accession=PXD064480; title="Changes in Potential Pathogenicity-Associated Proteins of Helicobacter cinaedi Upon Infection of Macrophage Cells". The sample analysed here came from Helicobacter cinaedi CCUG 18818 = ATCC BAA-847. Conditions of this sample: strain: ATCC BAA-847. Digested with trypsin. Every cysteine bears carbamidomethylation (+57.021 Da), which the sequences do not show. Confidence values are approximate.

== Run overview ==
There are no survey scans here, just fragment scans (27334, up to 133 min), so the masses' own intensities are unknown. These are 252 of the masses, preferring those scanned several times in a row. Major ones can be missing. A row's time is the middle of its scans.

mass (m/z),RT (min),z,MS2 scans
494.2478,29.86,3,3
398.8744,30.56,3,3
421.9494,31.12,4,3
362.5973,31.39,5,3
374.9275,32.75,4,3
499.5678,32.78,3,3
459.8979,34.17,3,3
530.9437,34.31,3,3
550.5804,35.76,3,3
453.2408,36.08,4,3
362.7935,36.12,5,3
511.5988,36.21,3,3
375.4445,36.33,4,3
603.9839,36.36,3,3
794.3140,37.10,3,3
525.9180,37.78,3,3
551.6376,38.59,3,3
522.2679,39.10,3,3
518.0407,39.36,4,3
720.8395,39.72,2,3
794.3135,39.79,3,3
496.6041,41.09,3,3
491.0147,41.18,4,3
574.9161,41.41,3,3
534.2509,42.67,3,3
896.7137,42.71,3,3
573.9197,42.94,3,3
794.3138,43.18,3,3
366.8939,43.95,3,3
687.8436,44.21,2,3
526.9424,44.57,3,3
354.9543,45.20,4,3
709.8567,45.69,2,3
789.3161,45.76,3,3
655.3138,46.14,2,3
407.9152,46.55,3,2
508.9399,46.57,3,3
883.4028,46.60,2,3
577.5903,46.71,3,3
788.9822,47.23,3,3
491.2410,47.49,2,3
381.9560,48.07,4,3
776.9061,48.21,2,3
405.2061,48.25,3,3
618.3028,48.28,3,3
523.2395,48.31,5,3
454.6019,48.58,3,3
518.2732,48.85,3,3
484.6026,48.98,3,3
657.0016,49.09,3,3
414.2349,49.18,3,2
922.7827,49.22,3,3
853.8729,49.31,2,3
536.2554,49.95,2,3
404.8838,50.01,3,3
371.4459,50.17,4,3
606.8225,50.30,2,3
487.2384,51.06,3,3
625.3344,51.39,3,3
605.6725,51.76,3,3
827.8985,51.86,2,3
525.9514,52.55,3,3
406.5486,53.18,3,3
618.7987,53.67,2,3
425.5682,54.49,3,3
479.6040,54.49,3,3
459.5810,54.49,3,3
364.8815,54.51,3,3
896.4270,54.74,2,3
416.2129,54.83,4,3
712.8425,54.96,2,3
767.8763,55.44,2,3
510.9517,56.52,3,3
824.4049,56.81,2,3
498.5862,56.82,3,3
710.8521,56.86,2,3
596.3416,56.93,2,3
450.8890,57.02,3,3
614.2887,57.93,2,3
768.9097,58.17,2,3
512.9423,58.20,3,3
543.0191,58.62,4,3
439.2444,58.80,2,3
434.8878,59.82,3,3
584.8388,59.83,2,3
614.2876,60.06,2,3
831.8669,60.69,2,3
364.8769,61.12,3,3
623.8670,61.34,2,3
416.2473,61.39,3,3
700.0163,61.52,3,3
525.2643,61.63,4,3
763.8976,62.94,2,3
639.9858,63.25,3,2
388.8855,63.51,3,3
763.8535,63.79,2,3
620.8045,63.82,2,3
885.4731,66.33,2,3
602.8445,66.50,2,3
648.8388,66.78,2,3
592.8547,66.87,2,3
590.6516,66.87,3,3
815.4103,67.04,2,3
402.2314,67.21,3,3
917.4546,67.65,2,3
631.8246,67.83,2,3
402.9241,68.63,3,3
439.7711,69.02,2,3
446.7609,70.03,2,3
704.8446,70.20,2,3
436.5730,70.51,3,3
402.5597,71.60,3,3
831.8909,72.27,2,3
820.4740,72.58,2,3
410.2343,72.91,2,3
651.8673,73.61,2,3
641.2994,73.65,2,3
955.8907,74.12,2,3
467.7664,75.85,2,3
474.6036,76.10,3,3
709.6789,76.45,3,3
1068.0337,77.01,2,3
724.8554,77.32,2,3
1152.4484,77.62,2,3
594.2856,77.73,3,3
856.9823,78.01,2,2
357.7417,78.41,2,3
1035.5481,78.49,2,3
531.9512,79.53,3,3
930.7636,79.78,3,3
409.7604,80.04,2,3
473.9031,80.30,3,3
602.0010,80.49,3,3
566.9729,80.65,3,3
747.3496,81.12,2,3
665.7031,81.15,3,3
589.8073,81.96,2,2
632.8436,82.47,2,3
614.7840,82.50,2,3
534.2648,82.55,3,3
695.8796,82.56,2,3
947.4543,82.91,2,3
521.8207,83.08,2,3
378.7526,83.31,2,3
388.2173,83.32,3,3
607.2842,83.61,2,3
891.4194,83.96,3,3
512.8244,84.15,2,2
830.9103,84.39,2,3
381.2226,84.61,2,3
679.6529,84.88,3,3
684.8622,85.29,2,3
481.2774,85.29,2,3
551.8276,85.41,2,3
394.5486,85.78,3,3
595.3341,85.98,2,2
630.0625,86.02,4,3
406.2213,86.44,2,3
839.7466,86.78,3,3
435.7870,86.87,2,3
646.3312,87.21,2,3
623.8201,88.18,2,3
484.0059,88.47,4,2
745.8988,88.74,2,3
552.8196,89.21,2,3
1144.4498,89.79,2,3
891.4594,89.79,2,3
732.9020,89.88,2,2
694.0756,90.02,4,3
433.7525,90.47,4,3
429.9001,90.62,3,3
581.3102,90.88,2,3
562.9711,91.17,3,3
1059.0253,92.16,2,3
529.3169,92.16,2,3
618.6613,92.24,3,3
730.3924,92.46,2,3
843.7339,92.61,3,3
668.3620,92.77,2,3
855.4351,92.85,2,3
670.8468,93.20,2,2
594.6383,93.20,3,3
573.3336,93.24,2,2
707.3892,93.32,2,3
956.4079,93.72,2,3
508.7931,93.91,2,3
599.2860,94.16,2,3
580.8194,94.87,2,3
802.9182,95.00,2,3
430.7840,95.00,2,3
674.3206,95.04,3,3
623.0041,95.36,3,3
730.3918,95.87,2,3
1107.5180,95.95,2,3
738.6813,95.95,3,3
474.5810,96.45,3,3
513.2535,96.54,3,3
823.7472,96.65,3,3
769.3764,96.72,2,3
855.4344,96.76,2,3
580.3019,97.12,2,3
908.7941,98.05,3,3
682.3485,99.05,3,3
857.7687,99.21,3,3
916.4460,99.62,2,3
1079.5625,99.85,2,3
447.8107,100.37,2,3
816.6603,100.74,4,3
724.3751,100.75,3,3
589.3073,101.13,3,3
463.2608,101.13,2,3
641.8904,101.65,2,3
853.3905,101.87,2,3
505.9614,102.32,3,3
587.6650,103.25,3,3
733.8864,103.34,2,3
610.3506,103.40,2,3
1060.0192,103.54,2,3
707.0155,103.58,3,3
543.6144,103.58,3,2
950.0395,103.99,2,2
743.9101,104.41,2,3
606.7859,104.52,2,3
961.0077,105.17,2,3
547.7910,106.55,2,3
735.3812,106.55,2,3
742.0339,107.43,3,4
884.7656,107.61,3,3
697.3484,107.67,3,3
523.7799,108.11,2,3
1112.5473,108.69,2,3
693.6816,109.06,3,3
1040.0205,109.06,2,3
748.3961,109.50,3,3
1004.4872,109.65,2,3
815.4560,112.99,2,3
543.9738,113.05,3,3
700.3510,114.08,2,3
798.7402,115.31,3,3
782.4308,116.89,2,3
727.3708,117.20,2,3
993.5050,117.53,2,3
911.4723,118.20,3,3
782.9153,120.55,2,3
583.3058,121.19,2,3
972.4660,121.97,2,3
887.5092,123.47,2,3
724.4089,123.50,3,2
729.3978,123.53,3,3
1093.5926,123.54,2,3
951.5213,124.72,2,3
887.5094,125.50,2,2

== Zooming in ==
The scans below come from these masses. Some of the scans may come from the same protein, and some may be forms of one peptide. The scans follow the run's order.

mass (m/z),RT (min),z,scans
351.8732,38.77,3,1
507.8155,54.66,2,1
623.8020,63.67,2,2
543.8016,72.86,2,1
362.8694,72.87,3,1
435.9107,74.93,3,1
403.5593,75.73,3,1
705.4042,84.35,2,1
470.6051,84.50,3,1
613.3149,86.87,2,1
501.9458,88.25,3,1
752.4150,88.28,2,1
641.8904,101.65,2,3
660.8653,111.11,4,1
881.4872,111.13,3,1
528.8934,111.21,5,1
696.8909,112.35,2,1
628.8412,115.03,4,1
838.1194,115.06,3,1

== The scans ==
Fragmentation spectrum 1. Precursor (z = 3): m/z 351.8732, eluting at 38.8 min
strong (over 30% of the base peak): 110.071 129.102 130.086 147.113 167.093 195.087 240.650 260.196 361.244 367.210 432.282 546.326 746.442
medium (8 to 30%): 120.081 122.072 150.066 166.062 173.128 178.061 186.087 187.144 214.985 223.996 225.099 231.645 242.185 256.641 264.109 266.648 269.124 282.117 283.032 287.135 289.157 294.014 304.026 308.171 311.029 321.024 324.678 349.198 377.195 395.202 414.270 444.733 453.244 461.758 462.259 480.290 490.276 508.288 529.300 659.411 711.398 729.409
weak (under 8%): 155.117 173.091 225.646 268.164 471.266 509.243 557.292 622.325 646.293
Interpretation: LGHSINATLK
Match probability: 0.99
Peak annotations: y1+ (147.11), int. GH (195.09), y1-H2O+ (129.10), y1-NH3+ (130.09), imm H (110.07), y2+ (260.20), a4+ (367.21), y4+ (432.28), y3+ (361.24), y7+ (746.44), int. GH-CO (167.09), y5+ (546.33), int. GHS (282.12), b4-H2O+ (377.20), b4+ (395.20), b3+ (308.17), int. GHS-H2O (264.11), int. NAT-H2O (269.12), y7-NH3+ (729.41), b5-H2O+ (490.28), y4-H2O+ (414.27), b5+ (508.29), y6+ (659.41), y5-NH3+ (529.30), y2-H2O+ (242.19), int. HS (225.10), a5+ (480.29), int. NAT (287.14), y9-NH3++ (462.26), int. NA (186.09), y9-H2O++ (461.76), b6+ (622.33), int. AT (173.09)

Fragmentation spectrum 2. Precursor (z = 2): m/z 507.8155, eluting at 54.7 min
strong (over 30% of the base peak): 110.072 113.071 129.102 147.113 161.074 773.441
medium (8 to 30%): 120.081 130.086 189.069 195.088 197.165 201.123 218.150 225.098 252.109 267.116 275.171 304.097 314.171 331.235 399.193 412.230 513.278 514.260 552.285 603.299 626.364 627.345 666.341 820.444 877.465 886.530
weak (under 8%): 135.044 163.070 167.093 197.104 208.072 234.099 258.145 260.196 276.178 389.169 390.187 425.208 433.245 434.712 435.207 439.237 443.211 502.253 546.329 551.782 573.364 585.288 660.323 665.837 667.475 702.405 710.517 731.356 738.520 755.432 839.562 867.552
Interpretation: KLAELEALK
Match probability: 0.99
Peak annotations: y1-H2O+ (129.10), y1+ (147.11), y7+ (773.44), y1-NH3+ (130.09), y8+ (886.53), y3+ (331.24), b7+ (755.43), y5+ (573.36), y2+ (260.20), y6+ (702.41)

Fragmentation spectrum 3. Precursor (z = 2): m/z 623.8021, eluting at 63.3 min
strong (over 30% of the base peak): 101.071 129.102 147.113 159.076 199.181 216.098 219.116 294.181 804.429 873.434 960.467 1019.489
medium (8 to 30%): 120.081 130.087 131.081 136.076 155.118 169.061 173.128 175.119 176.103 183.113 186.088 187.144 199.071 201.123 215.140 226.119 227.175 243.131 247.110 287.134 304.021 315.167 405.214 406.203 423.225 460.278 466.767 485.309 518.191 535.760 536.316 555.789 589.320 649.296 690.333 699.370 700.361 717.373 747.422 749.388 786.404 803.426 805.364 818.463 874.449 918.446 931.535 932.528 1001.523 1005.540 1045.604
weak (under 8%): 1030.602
Interpretation: TGQSSSYLEFK
Match probability: 0.99
Peak annotations: y1-H2O+ (129.10), y8+ (960.47), y2+ (294.18), imm Q (101.07), y7+ (873.43), y1+ (147.11), b2+ (159.08), y3-H2O+ (405.21), y6+ (786.40), y1-NH3+ (130.09), imm Y (136.08), y3+ (423.23), y5+ (699.37), a2+ (131.08), b3+ (287.13), y9-H2O++ (535.76), imm F (120.08)

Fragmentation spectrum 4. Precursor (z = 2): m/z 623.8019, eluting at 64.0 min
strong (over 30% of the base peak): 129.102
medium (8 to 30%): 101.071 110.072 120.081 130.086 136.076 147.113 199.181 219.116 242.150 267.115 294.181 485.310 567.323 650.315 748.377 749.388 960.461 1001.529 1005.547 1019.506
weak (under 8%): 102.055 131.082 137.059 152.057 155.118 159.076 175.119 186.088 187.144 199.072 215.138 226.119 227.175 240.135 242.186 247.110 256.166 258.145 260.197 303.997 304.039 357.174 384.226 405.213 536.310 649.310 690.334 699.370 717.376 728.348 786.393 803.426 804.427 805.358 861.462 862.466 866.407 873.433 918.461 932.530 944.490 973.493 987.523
Same precursor as scan 3. Shared peaks include scan 3's b2+, y1+, y2+, y5+, y7+ and y8+.
Interpretation: TGQSSSYLEFK
Match probability: 0.99
Peak annotations: y1-H2O+ (129.10), y1+ (147.11), imm Y (136.08), y8+ (960.46), imm F (120.08), y1-NH3+ (130.09), y2+ (294.18), imm Q (101.07), b2+ (159.08), imm E (102.06), y3-H2O+ (405.21), y7+ (873.43), y4+ (536.31), y5+ (699.37), a2+ (131.08)
Probably co-isolated: AALQIVGTAADSK (2+, m/z 622.85): b3+ (256.17), b4+ (384.23), y7+ (649.31), y8+ (748.38), y9+ (861.46)

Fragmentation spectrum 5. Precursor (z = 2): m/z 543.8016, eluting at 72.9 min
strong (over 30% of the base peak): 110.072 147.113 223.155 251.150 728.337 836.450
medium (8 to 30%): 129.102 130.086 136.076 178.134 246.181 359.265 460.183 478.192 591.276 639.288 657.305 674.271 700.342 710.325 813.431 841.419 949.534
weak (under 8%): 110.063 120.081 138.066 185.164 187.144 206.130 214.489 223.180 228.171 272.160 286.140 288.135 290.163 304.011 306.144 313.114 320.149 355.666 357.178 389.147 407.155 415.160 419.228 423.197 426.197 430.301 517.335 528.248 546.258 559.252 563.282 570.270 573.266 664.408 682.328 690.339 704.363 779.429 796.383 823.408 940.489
Interpretation: HIGDFSALVK
Match probability: 0.99
Peak annotations: a2+ (223.16), imm H (110.07), b7+ (728.34), y8+ (836.45), b2+ (251.15), y1+ (147.11), b8+ (841.42), y1-H2O+ (129.10), y2+ (246.18), y1-NH3+ (130.09), y9+ (949.53), b7-H2O+ (710.33), a8+ (813.43), y3+ (359.27), b6-H2O+ (639.29), b6+ (657.31), a7+ (700.34), y6+ (664.41), imm F (120.08), b4+ (423.20), b5+ (570.27), b9+ (940.49), int. FSA-H2O (288.14), b8-H2O+ (823.41), y4+ (430.30), b7-H2O++ (355.67), int. IGD (286.14), int. FSAL (419.23), b3-H2O+ (290.16), int. SAL (272.16), b6-H2O++ (320.15), int. GDFS (407.16), y2-H2O+ (228.17), y7+ (779.43), int. FSA (306.14), y5+ (517.34)

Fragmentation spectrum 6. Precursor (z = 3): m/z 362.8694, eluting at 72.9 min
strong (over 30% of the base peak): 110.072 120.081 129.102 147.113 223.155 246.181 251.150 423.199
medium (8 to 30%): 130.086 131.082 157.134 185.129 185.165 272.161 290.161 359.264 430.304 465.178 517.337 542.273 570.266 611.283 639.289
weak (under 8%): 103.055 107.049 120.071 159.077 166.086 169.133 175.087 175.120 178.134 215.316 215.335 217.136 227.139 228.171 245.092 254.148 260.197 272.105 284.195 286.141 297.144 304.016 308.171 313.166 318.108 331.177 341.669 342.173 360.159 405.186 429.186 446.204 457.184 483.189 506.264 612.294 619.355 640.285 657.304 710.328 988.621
The same neutral mass as scan 5, at another charge and at about the same time. The peaks in common include that scan's b4+, b5+, b6+, y1+, y2+, y3+, y4+ and y5+.
Interpretation: HIGDFSALVK
Match probability: 0.99
Peak annotations: imm F (120.08), b4+ (423.20), y1+ (147.11), a2+ (223.16), y1-H2O+ (129.10), y2+ (246.18), imm H (110.07), b2+ (251.15), y4+ (430.30), y1-NH3+ (130.09), b5+ (570.27), y3+ (359.26), a5+ (542.27), y5+ (517.34), int. AL (185.13), int. AL-CO (157.13), int. SAL (272.16), b6-H2O+ (639.29), b3-H2O+ (290.16), int. SA-CO (131.08), b3+ (308.17), int. SA (159.08), b6+ (657.30), y2-H2O+ (228.17), int. ALV (284.20), b4-H2O+ (405.19), int. IGD (286.14), b7-H2O+ (710.33), int. SAL-H2O (254.15)

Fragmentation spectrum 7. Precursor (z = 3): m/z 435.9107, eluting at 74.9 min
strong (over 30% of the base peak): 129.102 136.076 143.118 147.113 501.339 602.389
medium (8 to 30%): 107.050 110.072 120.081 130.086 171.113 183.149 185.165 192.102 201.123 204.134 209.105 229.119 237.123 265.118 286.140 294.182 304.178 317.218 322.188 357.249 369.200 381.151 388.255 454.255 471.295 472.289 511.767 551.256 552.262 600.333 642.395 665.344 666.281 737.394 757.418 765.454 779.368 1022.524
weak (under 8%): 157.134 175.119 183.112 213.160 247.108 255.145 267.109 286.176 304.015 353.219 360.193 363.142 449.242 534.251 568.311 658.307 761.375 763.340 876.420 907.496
Interpretation: GLIDGLHENPIK
Match probability: 0.99
Peak annotations: a2+ (143.12), y1+ (147.11), y1-H2O+ (129.10), y1-NH3+ (130.09), imm H (110.07), y6+ (737.39), int. IDG (286.14), y6++ (369.20), b2+ (171.11), y8++ (454.26), y9++ (511.77), y5+ (600.33), y3+ (357.25), y9+ (1022.52), y4+ (471.30), int. HEN (381.15), y6-H2O++ (360.19), y8+ (907.50), y10++ (568.31), int. HEN-H2O (363.14)

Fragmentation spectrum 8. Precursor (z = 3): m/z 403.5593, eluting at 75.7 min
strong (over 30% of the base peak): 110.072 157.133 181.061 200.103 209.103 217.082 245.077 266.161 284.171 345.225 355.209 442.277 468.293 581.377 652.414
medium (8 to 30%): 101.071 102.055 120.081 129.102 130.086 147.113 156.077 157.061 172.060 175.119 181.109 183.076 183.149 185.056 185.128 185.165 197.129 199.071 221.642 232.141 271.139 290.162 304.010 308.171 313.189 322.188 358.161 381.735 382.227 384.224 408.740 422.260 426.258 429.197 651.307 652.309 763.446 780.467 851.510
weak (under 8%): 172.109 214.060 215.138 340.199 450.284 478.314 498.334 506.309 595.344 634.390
Interpretation: DEIAQALLAHK
Match probability: 0.99
Peak annotations: a2+ (217.08), int. AH (209.10), y6+ (652.41), b2+ (245.08), y4+ (468.29), y2+ (284.17), imm H (110.07), y3+ (355.21), int. AQ (200.10), y5+ (581.38), int. IA-CO (157.13), y2-H2O+ (266.16), y7-NH3++ (382.23), y1-H2O+ (129.10), y8+ (851.51), int. IA (185.13), int. LAH (322.19), b3+ (358.16), y7-NH3+ (763.45), y8++ (426.26), y1+ (147.11), int. AQA (271.14), y7+ (780.47), int. AH-CO (181.11), imm E (102.06), int. IAQ (313.19), b4+ (429.20), imm Q (101.07), y1-NH3+ (130.09), int. IAQA (384.22), int. AQ-CO (172.11), y4-H2O+ (450.28)

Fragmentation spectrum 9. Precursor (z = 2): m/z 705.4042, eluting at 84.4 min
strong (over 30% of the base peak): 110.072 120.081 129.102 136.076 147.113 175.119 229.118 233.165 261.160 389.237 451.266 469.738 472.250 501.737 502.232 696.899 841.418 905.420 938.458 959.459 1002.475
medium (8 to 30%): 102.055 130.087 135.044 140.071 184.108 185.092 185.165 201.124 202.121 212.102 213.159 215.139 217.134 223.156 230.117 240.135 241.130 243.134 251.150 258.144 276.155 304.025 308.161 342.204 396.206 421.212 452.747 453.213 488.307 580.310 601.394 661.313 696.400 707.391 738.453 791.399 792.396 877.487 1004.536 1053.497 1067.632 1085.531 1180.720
Interpretation: QTLESLHLVLEK
Match probability: 0.99
Peak annotations: y1-H2O+ (129.10), y1+ (147.11), int. SLHL (451.27), y3+ (389.24), imm H (110.07), prec-NH3++ (696.90), y1-NH3+ (130.09), prec-H2O++ (696.40), y2-H2O+ (258.14), y6+ (738.45), b9-NH3+ (1004.54), b2-H2O+ (212.10), b7-H2O++ (396.21), b8-H2O++ (452.75), y2+ (276.16), b2+ (230.12), b7-NH3+ (792.40), int. VLE (342.20), y4+ (488.31), y5+ (601.39), imm E (102.06), a2+ (202.12), b7-H2O+ (791.40)

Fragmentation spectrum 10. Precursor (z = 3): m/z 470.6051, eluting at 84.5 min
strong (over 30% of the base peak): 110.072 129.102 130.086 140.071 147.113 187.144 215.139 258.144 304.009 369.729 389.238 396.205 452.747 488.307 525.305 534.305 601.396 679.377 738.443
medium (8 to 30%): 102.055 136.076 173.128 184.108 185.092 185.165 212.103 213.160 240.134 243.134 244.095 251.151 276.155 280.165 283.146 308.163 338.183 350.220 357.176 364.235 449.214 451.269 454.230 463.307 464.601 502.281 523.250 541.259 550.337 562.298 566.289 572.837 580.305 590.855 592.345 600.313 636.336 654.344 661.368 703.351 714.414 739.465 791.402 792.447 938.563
The same neutral mass as scan 9, in a different charge state and at about the same time. Recurring here: scan 9's y1+, y2+, y3+, y4+, y5+ and y6+.
Interpretation: QTLESLHLVLEK
Match probability: 0.99
Peak annotations: b7-H2O++ (396.21), imm H (110.07), y1-H2O+ (129.10), y6++ (369.73), y1-NH3+ (130.09), int. TL (215.14), y5+ (601.40), y1+ (147.11), b8-H2O++ (452.75), y2-H2O+ (258.14), y9-H2O++ (525.31), y4+ (488.31), y6+ (738.44), y3+ (389.24), y9++ (534.31), int. TL-CO (187.14), y2+ (276.16), int. SLHL (451.27), int. LE (243.13), int. LH (251.15), b9-H2O++ (502.28), b6-H2O+ (654.34), int. HLV (350.22), imm E (102.06), b5-H2O+ (541.26), int. SLH (338.18), int. LV (213.16), int. LV-CO (185.17), prec-H2O+++ (464.60), b7-H2O+ (791.40), y8+ (938.56), b2-H2O+ (212.10), b4-H2O+ (454.23), y10++ (590.86), int. LHL (364.24)

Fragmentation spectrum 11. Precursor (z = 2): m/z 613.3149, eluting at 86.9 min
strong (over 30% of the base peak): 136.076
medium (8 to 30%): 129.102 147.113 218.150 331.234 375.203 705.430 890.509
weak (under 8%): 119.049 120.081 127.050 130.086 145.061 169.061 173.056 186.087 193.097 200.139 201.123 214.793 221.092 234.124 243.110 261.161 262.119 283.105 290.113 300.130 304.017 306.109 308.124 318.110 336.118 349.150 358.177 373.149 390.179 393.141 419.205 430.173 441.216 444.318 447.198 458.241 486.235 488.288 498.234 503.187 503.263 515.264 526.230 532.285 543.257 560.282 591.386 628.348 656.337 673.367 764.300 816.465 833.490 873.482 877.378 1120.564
Interpretation: DGYGQNFLIAK
Match probability: 0.99
Peak annotations: imm Y (136.08), y8+ (890.51), y2+ (218.15), y3+ (331.23), int. NFL (375.20), y6+ (705.43), y1+ (147.11), y1-H2O+ (129.10), y4+ (444.32), y1-NH3+ (130.09), int. GY-CO (193.10), y8-NH3+ (873.48), y5+ (591.39), int. NF (262.12), int. GQNF (447.20), b2+ (173.06), y7+ (833.49), int. GQ (186.09), b3+ (336.12), y2-H2O+ (200.14), int. GQN (300.13), a2+ (145.06), y7-NH3+ (816.47), int. GY (221.09), int. QNF (390.18), imm F (120.08), int. NF-CO (234.12), b4+ (393.14), int. NFLI (488.29), int. FL (261.16), int. YGQ (349.15), b8-H2O+ (877.38), b7-H2O+ (764.30), b3-H2O+ (318.11), int. QN (243.11), y2-NH3+ (201.12), int. QNFL (503.26), b5-H2O+ (503.19), a3+ (308.12)

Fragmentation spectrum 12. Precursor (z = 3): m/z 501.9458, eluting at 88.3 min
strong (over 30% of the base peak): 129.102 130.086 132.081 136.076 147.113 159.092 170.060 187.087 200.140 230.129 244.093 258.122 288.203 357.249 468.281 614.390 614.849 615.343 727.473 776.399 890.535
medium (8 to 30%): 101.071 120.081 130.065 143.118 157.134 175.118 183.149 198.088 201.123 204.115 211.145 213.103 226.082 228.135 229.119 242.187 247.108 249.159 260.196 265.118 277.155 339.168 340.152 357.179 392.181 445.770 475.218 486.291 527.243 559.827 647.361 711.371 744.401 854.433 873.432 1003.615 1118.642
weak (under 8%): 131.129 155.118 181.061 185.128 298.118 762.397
Interpretation: AWQDLYLKEPIK
Match probability: 0.98
Peak annotations: a2+ (230.13), imm Y (136.08), y3+ (357.25), y1-H2O+ (129.10), y1+ (147.11), imm W (159.09), y10-NH3++ (615.34), y1-NH3+ (130.09), y6+ (727.47), y7+ (890.54), y4-H2O+ (468.28), y5+ (614.39), b2+ (258.12), y10-H2O++ (614.85), int. QD (244.09), int. PI-CO (183.15), y8+ (1003.62), int. QDL (357.18), int. DL-CO (201.12), y4+ (486.29), y2+ (260.20), y2-H2O+ (242.19), y9+ (1118.64), int. LY-CO (249.16), imm Q (101.07), int. PI (211.15), y7++ (445.77), int. DLY (392.18), int. DL (229.12), y9++ (559.83), int. LY (277.16)

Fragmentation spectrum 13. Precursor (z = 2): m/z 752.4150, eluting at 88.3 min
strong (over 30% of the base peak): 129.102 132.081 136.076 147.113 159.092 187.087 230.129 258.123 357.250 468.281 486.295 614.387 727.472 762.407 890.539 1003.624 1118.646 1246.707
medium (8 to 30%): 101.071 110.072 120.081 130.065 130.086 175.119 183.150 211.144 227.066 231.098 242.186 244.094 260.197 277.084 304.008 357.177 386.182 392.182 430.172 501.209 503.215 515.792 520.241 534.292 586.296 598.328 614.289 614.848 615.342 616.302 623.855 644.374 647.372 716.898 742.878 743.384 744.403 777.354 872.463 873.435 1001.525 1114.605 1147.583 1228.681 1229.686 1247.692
The same neutral mass as scan 12, at another charge and at about the same time. The peaks in common include that scan's y2+, y3+, y4+, y5+, y6+, y7+, y8+ and y9+.
Interpretation: AWQDLYLKEPIK
Match probability: 0.99
Peak annotations: b2+ (258.12), a2+ (230.13), y3+ (357.25), y9+ (1118.65), y7+ (890.54), y1-H2O+ (129.10), y4-H2O+ (468.28), y1+ (147.11), y10+ (1246.71), y6+ (727.47), y8+ (1003.62), y5+ (614.39), imm W (159.09), imm Y (136.08), y4+ (486.30), int. QD (244.09), imm Q (101.07), y10-NH3+ (1229.69), y10-NH3++ (615.34), b4+ (501.21), y1-NH3+ (130.09), int. DLY (392.18), int. PI-CO (183.15), int. QDL (357.18), b9+ (1147.58), y11++ (716.90), y2-H2O+ (242.19), int. YLKE (534.29), y10-H2O++ (614.85), int. WQD (430.17), int. PI (211.14), y2+ (260.20), int. QDLY (520.24), b3+ (386.18), y10++ (623.86), b6+ (777.35), a5+ (586.30), b5+ (614.29)

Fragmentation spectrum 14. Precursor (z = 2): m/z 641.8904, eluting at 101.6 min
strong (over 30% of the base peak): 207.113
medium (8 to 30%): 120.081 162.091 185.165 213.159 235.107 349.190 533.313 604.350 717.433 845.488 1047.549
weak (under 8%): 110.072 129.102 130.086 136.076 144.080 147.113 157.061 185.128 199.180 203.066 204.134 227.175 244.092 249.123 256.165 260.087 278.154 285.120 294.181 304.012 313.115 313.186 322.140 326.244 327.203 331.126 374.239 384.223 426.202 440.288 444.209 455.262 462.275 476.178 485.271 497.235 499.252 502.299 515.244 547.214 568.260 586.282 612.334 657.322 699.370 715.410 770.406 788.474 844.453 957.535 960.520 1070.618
Interpretation: VLLLENVQGLGK
Match probability: 0.99
Peak annotations: a2+ (185.17), b2+ (213.16), y1+ (147.11), y8+ (844.45), y9+ (957.54), y1-H2O+ (129.10), y10+ (1070.62), y4+ (374.24), y1-NH3+ (130.09), y7+ (715.41), b3+ (326.24), y2+ (204.13), y5+ (502.30), y5-NH3+ (485.27)

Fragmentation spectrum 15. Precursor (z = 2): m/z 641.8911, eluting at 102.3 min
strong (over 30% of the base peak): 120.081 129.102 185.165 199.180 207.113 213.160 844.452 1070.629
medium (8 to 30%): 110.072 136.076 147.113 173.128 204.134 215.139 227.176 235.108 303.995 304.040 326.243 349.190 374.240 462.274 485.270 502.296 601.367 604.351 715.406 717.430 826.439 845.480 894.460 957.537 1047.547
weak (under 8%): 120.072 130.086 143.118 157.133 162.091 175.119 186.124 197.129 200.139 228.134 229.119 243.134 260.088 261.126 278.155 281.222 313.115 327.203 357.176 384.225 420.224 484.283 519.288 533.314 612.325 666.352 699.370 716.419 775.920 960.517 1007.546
Same precursor as scan 14. Shared peaks include scan 14's y1+, y2+, y4+, y5+, y7+, y8+, y9+ and y10+.
Interpretation: VLLLENVQGLGK
Match probability: 0.99
Peak annotations: b2+ (213.16), a2+ (185.17), y8+ (844.45), y1-H2O+ (129.10), y10+ (1070.63), y9+ (957.54), y1+ (147.11), b3+ (326.24), y4+ (374.24), y7+ (715.41), y5-NH3+ (485.27), y2+ (204.13), y5+ (502.30), y6+ (601.37), y8-H2O+ (826.44), y1-NH3+ (130.09), int. LEN (357.18), y2-H2O+ (186.12), int. GLG (228.13)

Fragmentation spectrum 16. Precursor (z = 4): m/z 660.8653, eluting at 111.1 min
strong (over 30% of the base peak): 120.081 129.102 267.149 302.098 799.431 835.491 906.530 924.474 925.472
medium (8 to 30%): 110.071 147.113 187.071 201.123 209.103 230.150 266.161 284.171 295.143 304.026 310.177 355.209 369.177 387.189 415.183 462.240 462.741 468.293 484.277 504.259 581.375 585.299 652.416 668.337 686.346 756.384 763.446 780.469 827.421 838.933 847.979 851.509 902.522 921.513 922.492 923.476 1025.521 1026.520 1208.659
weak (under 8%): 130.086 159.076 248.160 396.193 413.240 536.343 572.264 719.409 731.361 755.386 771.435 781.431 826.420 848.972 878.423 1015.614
Against scan 8, this peptide measures about 1431.78 Da heavier. Shared peaks include scan 8's y1+, y2+, y3+, y4+, y5+, y6+, y7+ and y8+.
Interpretation: KVGANDTLFGSITKDEIAQALLAHK
Match probability: 0.99
Peak annotations: imm F (120.08), y2-NH3+ (267.15), y1-H2O+ (129.10), b8+ (799.43), b7+ (686.35), y6+ (652.42), y2+ (284.17), y3+ (355.21), b16++ (838.93), int. SI (201.12), y4+ (468.29), y5+ (581.38), y17++ (921.51), b7-H2O+ (668.34), y8+ (851.51), imm H (110.07), y16++ (847.98), y2-H2O+ (266.16), y1+ (147.11), int. TK (230.15), y7+ (780.47), y11+ (1208.66), b6+ (585.30), int. AH (209.10), y7-NH3+ (763.45), y1-NH3+ (130.09), a8+ (771.44), y13++ (719.41), b8-H2O+ (781.43)

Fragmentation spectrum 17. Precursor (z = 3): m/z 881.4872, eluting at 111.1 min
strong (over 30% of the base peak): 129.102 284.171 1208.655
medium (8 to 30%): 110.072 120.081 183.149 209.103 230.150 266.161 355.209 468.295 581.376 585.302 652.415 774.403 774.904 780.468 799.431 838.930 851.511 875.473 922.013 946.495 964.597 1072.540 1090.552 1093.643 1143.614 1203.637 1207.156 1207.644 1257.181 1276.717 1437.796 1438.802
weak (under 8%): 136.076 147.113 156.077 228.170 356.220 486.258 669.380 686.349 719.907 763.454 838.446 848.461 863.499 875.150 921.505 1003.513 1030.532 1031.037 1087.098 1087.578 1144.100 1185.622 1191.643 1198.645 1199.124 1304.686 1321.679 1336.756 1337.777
Interpretation: KVGANDTLFGSITKDEIAQALLAHK at M+2
Match probability: 0.99
Peak annotations: y1-H2O+ (129.10), y2+ (284.17), y11+ (1208.66), y8+ (851.51), imm H (110.07), y3+ (355.21), y2-H2O+ (266.16), b8+ (799.43), int. TK (230.15), b11+ (1090.55), y4+ (468.30), int. AH (209.10), y6+ (652.42), y9+ (964.60), y13+ isotope (1438.80), y10+ (1093.64), imm F (120.08), b16++ (838.93), b15++ isotope (774.90), b12+ (1203.64), y23++ (1207.16), b9+ (946.50), b15++ (774.40), b6+ (585.30), y5+ (581.38), y13+ (1437.80), y7+ (780.47), b22++ (1143.61), b11-H2O+ (1072.54), y17++ isotope (922.01), b13+ (1304.69), y12+ (1336.76), prec-NH3+++ (875.15), y1+ (147.11), b12-H2O+ (1185.62), int. KDEI (486.26), b20++ isotope (1031.04), b2+ (228.17), y23-NH3++ (1198.65), y7-NH3+ (763.45), b21++ (1087.10), b10+ (1003.51), y11-NH3+ (1191.64), b7+ (686.35), y17++ (921.51), b20++ (1030.53)

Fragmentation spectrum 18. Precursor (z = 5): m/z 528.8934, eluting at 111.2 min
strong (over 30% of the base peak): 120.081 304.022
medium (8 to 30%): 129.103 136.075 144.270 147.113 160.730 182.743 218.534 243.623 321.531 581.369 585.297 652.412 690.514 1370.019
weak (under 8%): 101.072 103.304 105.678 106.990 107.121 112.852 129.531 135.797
The same neutral mass as scan 16, in a different charge state and at about the same time. The peaks in common include that scan's b6+, y1+, y5+ and y6+.
Interpretation: KVGANDTLFGSITKDEIAQALLAHK
Match probability: 0.60
Peak annotations: imm F (120.08), y1-H2O+ (129.10), y6+ (652.41), b6+ (585.30), y5+ (581.37), y1+ (147.11), imm Q (101.07)

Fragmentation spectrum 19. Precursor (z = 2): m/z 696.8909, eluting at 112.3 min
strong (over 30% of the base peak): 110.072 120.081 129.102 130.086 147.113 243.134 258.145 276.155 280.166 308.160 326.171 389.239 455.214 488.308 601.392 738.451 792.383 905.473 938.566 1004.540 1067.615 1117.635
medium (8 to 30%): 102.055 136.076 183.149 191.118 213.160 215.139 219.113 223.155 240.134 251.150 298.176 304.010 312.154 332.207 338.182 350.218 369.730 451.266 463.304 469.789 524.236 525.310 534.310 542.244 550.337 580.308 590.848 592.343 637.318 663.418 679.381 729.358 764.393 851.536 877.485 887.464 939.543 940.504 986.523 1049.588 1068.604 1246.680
Compared with scan 10, this peptide measures about 17.03 Da lighter. The peaks in common include scan 10's y3+, y4+, y5+, y6+, y6++, y8+, y9++ and y10++.
Interpretation: (pyro)-QTLESLHLVLEK
Match probability: 0.99
Peak annotations: b7+ (792.38), b9+ (1004.54), b8+ (905.47), y1+ (147.11), y6+ (738.45), y2-H2O+ (258.15), y1-NH3+ (130.09), y8+ (938.57), y3+ (389.24), y1-H2O+ (129.10), y2+ (276.16), b3-H2O+ (308.16), y4+ (488.31), int. LE (243.13), y5+ (601.39), b4+ (455.21), y9+ (1067.62), imm H (110.07), b10+ (1117.64), b3+ (326.17), int. LH (251.15), a7+ (764.39), b5-H2O+ (524.24), y7+ (851.54), int. SLHL (451.27), b5+ (542.24), imm E (102.06), int. HLV (350.22), int. LHLV (463.30), int. SLH (338.18), y6++ (369.73), y8++ (469.79), b6-H2O+ (637.32), int. TL (215.14), int. LH-CO (223.16), y9++ (534.31), a3+ (298.18), b9-H2O+ (986.52), int. LV (213.16), y10++ (590.85), b8-H2O+ (887.46)

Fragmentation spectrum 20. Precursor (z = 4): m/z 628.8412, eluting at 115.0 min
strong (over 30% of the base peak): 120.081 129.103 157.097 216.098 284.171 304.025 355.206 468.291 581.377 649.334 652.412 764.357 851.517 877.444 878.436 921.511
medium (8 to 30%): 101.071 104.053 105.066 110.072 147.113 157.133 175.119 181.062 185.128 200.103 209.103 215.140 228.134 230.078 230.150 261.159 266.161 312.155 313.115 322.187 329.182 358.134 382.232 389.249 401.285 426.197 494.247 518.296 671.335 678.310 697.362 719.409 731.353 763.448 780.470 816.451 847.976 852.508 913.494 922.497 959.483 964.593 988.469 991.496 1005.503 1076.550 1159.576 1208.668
Compared with scan 16, the neutral mass is about 128.10 Da lighter. The peaks in common include scan 16's y5+, y6+, y7+, y8+, y11+, y13++, y16++ and y17++. Moved by the same mass: scan 16's b8+ to 671.34 (b7+ here).
Interpretation: VGANDTLFGSITKDEIAQALLAHK
Match probability: 0.99
Peak annotations: imm F (120.08), y6+ (652.41), b2+ (157.10), y2+ (284.17), y17++ (921.51), a2+ (129.10), y8+ (851.52), y4+ (468.29), y3+ (355.21), y5+ (581.38), y16++ (847.98), int. IA-CO (157.13), imm H (110.07), y2-H2O+ (266.16), y7-NH3+ (763.45), y11+ (1208.67), y7+ (780.47), imm Q (101.07), int. AQ (200.10), int. ND (230.08), b7+ (671.34), b12-NH3+ (1159.58), int. TK (230.15), int. IA (185.13), int. AH (209.10), y13++ (719.41), b3+ (228.13), int. GAND (358.13), y1+ (147.11), int. TL (215.14), int. LAH (322.19), y7-NH3++ (382.23), int. LF (261.16), y9+ (964.59)

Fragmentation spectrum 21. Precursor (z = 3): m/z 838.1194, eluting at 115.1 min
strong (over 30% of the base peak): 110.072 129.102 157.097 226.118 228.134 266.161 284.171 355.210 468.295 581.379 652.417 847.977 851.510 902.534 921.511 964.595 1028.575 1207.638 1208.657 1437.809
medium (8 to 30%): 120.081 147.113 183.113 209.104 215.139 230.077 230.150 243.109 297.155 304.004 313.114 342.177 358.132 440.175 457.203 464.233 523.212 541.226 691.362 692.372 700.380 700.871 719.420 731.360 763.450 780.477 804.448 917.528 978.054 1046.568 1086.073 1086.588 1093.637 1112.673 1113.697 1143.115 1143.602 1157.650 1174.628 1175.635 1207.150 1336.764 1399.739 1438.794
Same neutral mass as scan 20, at another charge and at about the same time. Recurring here: that scan's y6+, y7+, y8+, y9+, y11+, y13++, y16++ and y17++.
Interpretation: VGANDTLFGSITKDEIAQALLAHK
Match probability: 0.99
Peak annotations: y8+ (851.51), y2+ (284.17), b2+ (157.10), a2+ (129.10), y17++ (921.51), y11+ (1208.66), imm H (110.07), y3+ (355.21), y6+ (652.42), y2-H2O+ (266.16), y4+ (468.30), y16++ (847.98), b3+ (228.13), y13+ (1437.81), y9+ (964.60), y5+ (581.38), y19++ (1028.58), y18++ (978.05), int. TK (230.15), imm F (120.08), y7+ (780.48), y1+ (147.11), int. AH (209.10), y23++ (1207.15), y12+ (1336.76), y10+ (1093.64), int. ND (230.08), b5+ (457.20), y7-NH3+ (763.45), b4+ (342.18), y21++ (1143.12), int. TL (215.14), b6-NH3+ (541.23), y13++ (719.42), y20++ (1086.07), b5-NH3+ (440.18), int. GAN (243.11), b23-H2O++ (1174.63)

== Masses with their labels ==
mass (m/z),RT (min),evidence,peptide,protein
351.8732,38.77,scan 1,LGHSINATLK,rplI
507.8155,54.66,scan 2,KLAELEALK,rplI
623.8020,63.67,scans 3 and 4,TGQSSSYLEFK,Uncharacterized protein (A0ABN0BE21)
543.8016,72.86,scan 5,HIGDFSALVK,rplI
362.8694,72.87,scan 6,HIGDFSALVK,rplI
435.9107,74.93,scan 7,GLIDGLHENPIK,Uncharacterized protein (A0ABN0BE21)
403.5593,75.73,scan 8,DEIAQALLAHK,rplI
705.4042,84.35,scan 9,QTLESLHLVLEK,rplI
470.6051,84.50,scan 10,QTLESLHLVLEK,rplI
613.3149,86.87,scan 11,DGYGQNFLIAK,rplI
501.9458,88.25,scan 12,AWQDLYLKEPIK,Uncharacterized protein (A0ABN0BE21)
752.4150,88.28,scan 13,AWQDLYLKEPIK,Uncharacterized protein (A0ABN0BE21)
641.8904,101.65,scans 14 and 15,VLLLENVQGLGK,rplI
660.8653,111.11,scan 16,KVGANDTLFGSITKDEIAQALLAHK,rplI
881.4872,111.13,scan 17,KVGANDTLFGSITKDEIAQALLAHK at M+2,rplI
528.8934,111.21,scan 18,KVGANDTLFGSITKDEIAQALLAHK (uncertain),"rplI, if the peptide is right"
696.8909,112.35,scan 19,(pyro)-QTLESLHLVLEK,rplI
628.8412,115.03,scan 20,VGANDTLFGSITKDEIAQALLAHK,rplI
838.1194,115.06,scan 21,VGANDTLFGSITKDEIAQALLAHK,rplI

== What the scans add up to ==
- Scans 1, 2, 5, 6, 8, 9, 10, 11, 14, 15, 16, 17, 19, 20 and 21: 9 peptides of Large ribosomal subunit protein bL9 (rplI, A0AAI8MLI0). These scans cover residues 3-14, 23-33, 53-61, 70-106 and 122-141 of its 149 residues. Scan 18 may belong here too.
- Scans 3, 4, 7, 12 and 13: 3 peptides of Uncharacterized protein (HCCG_02364, A0ABN0BE21). These scans cover residues 18-40 and 179-190 of its 225 residues.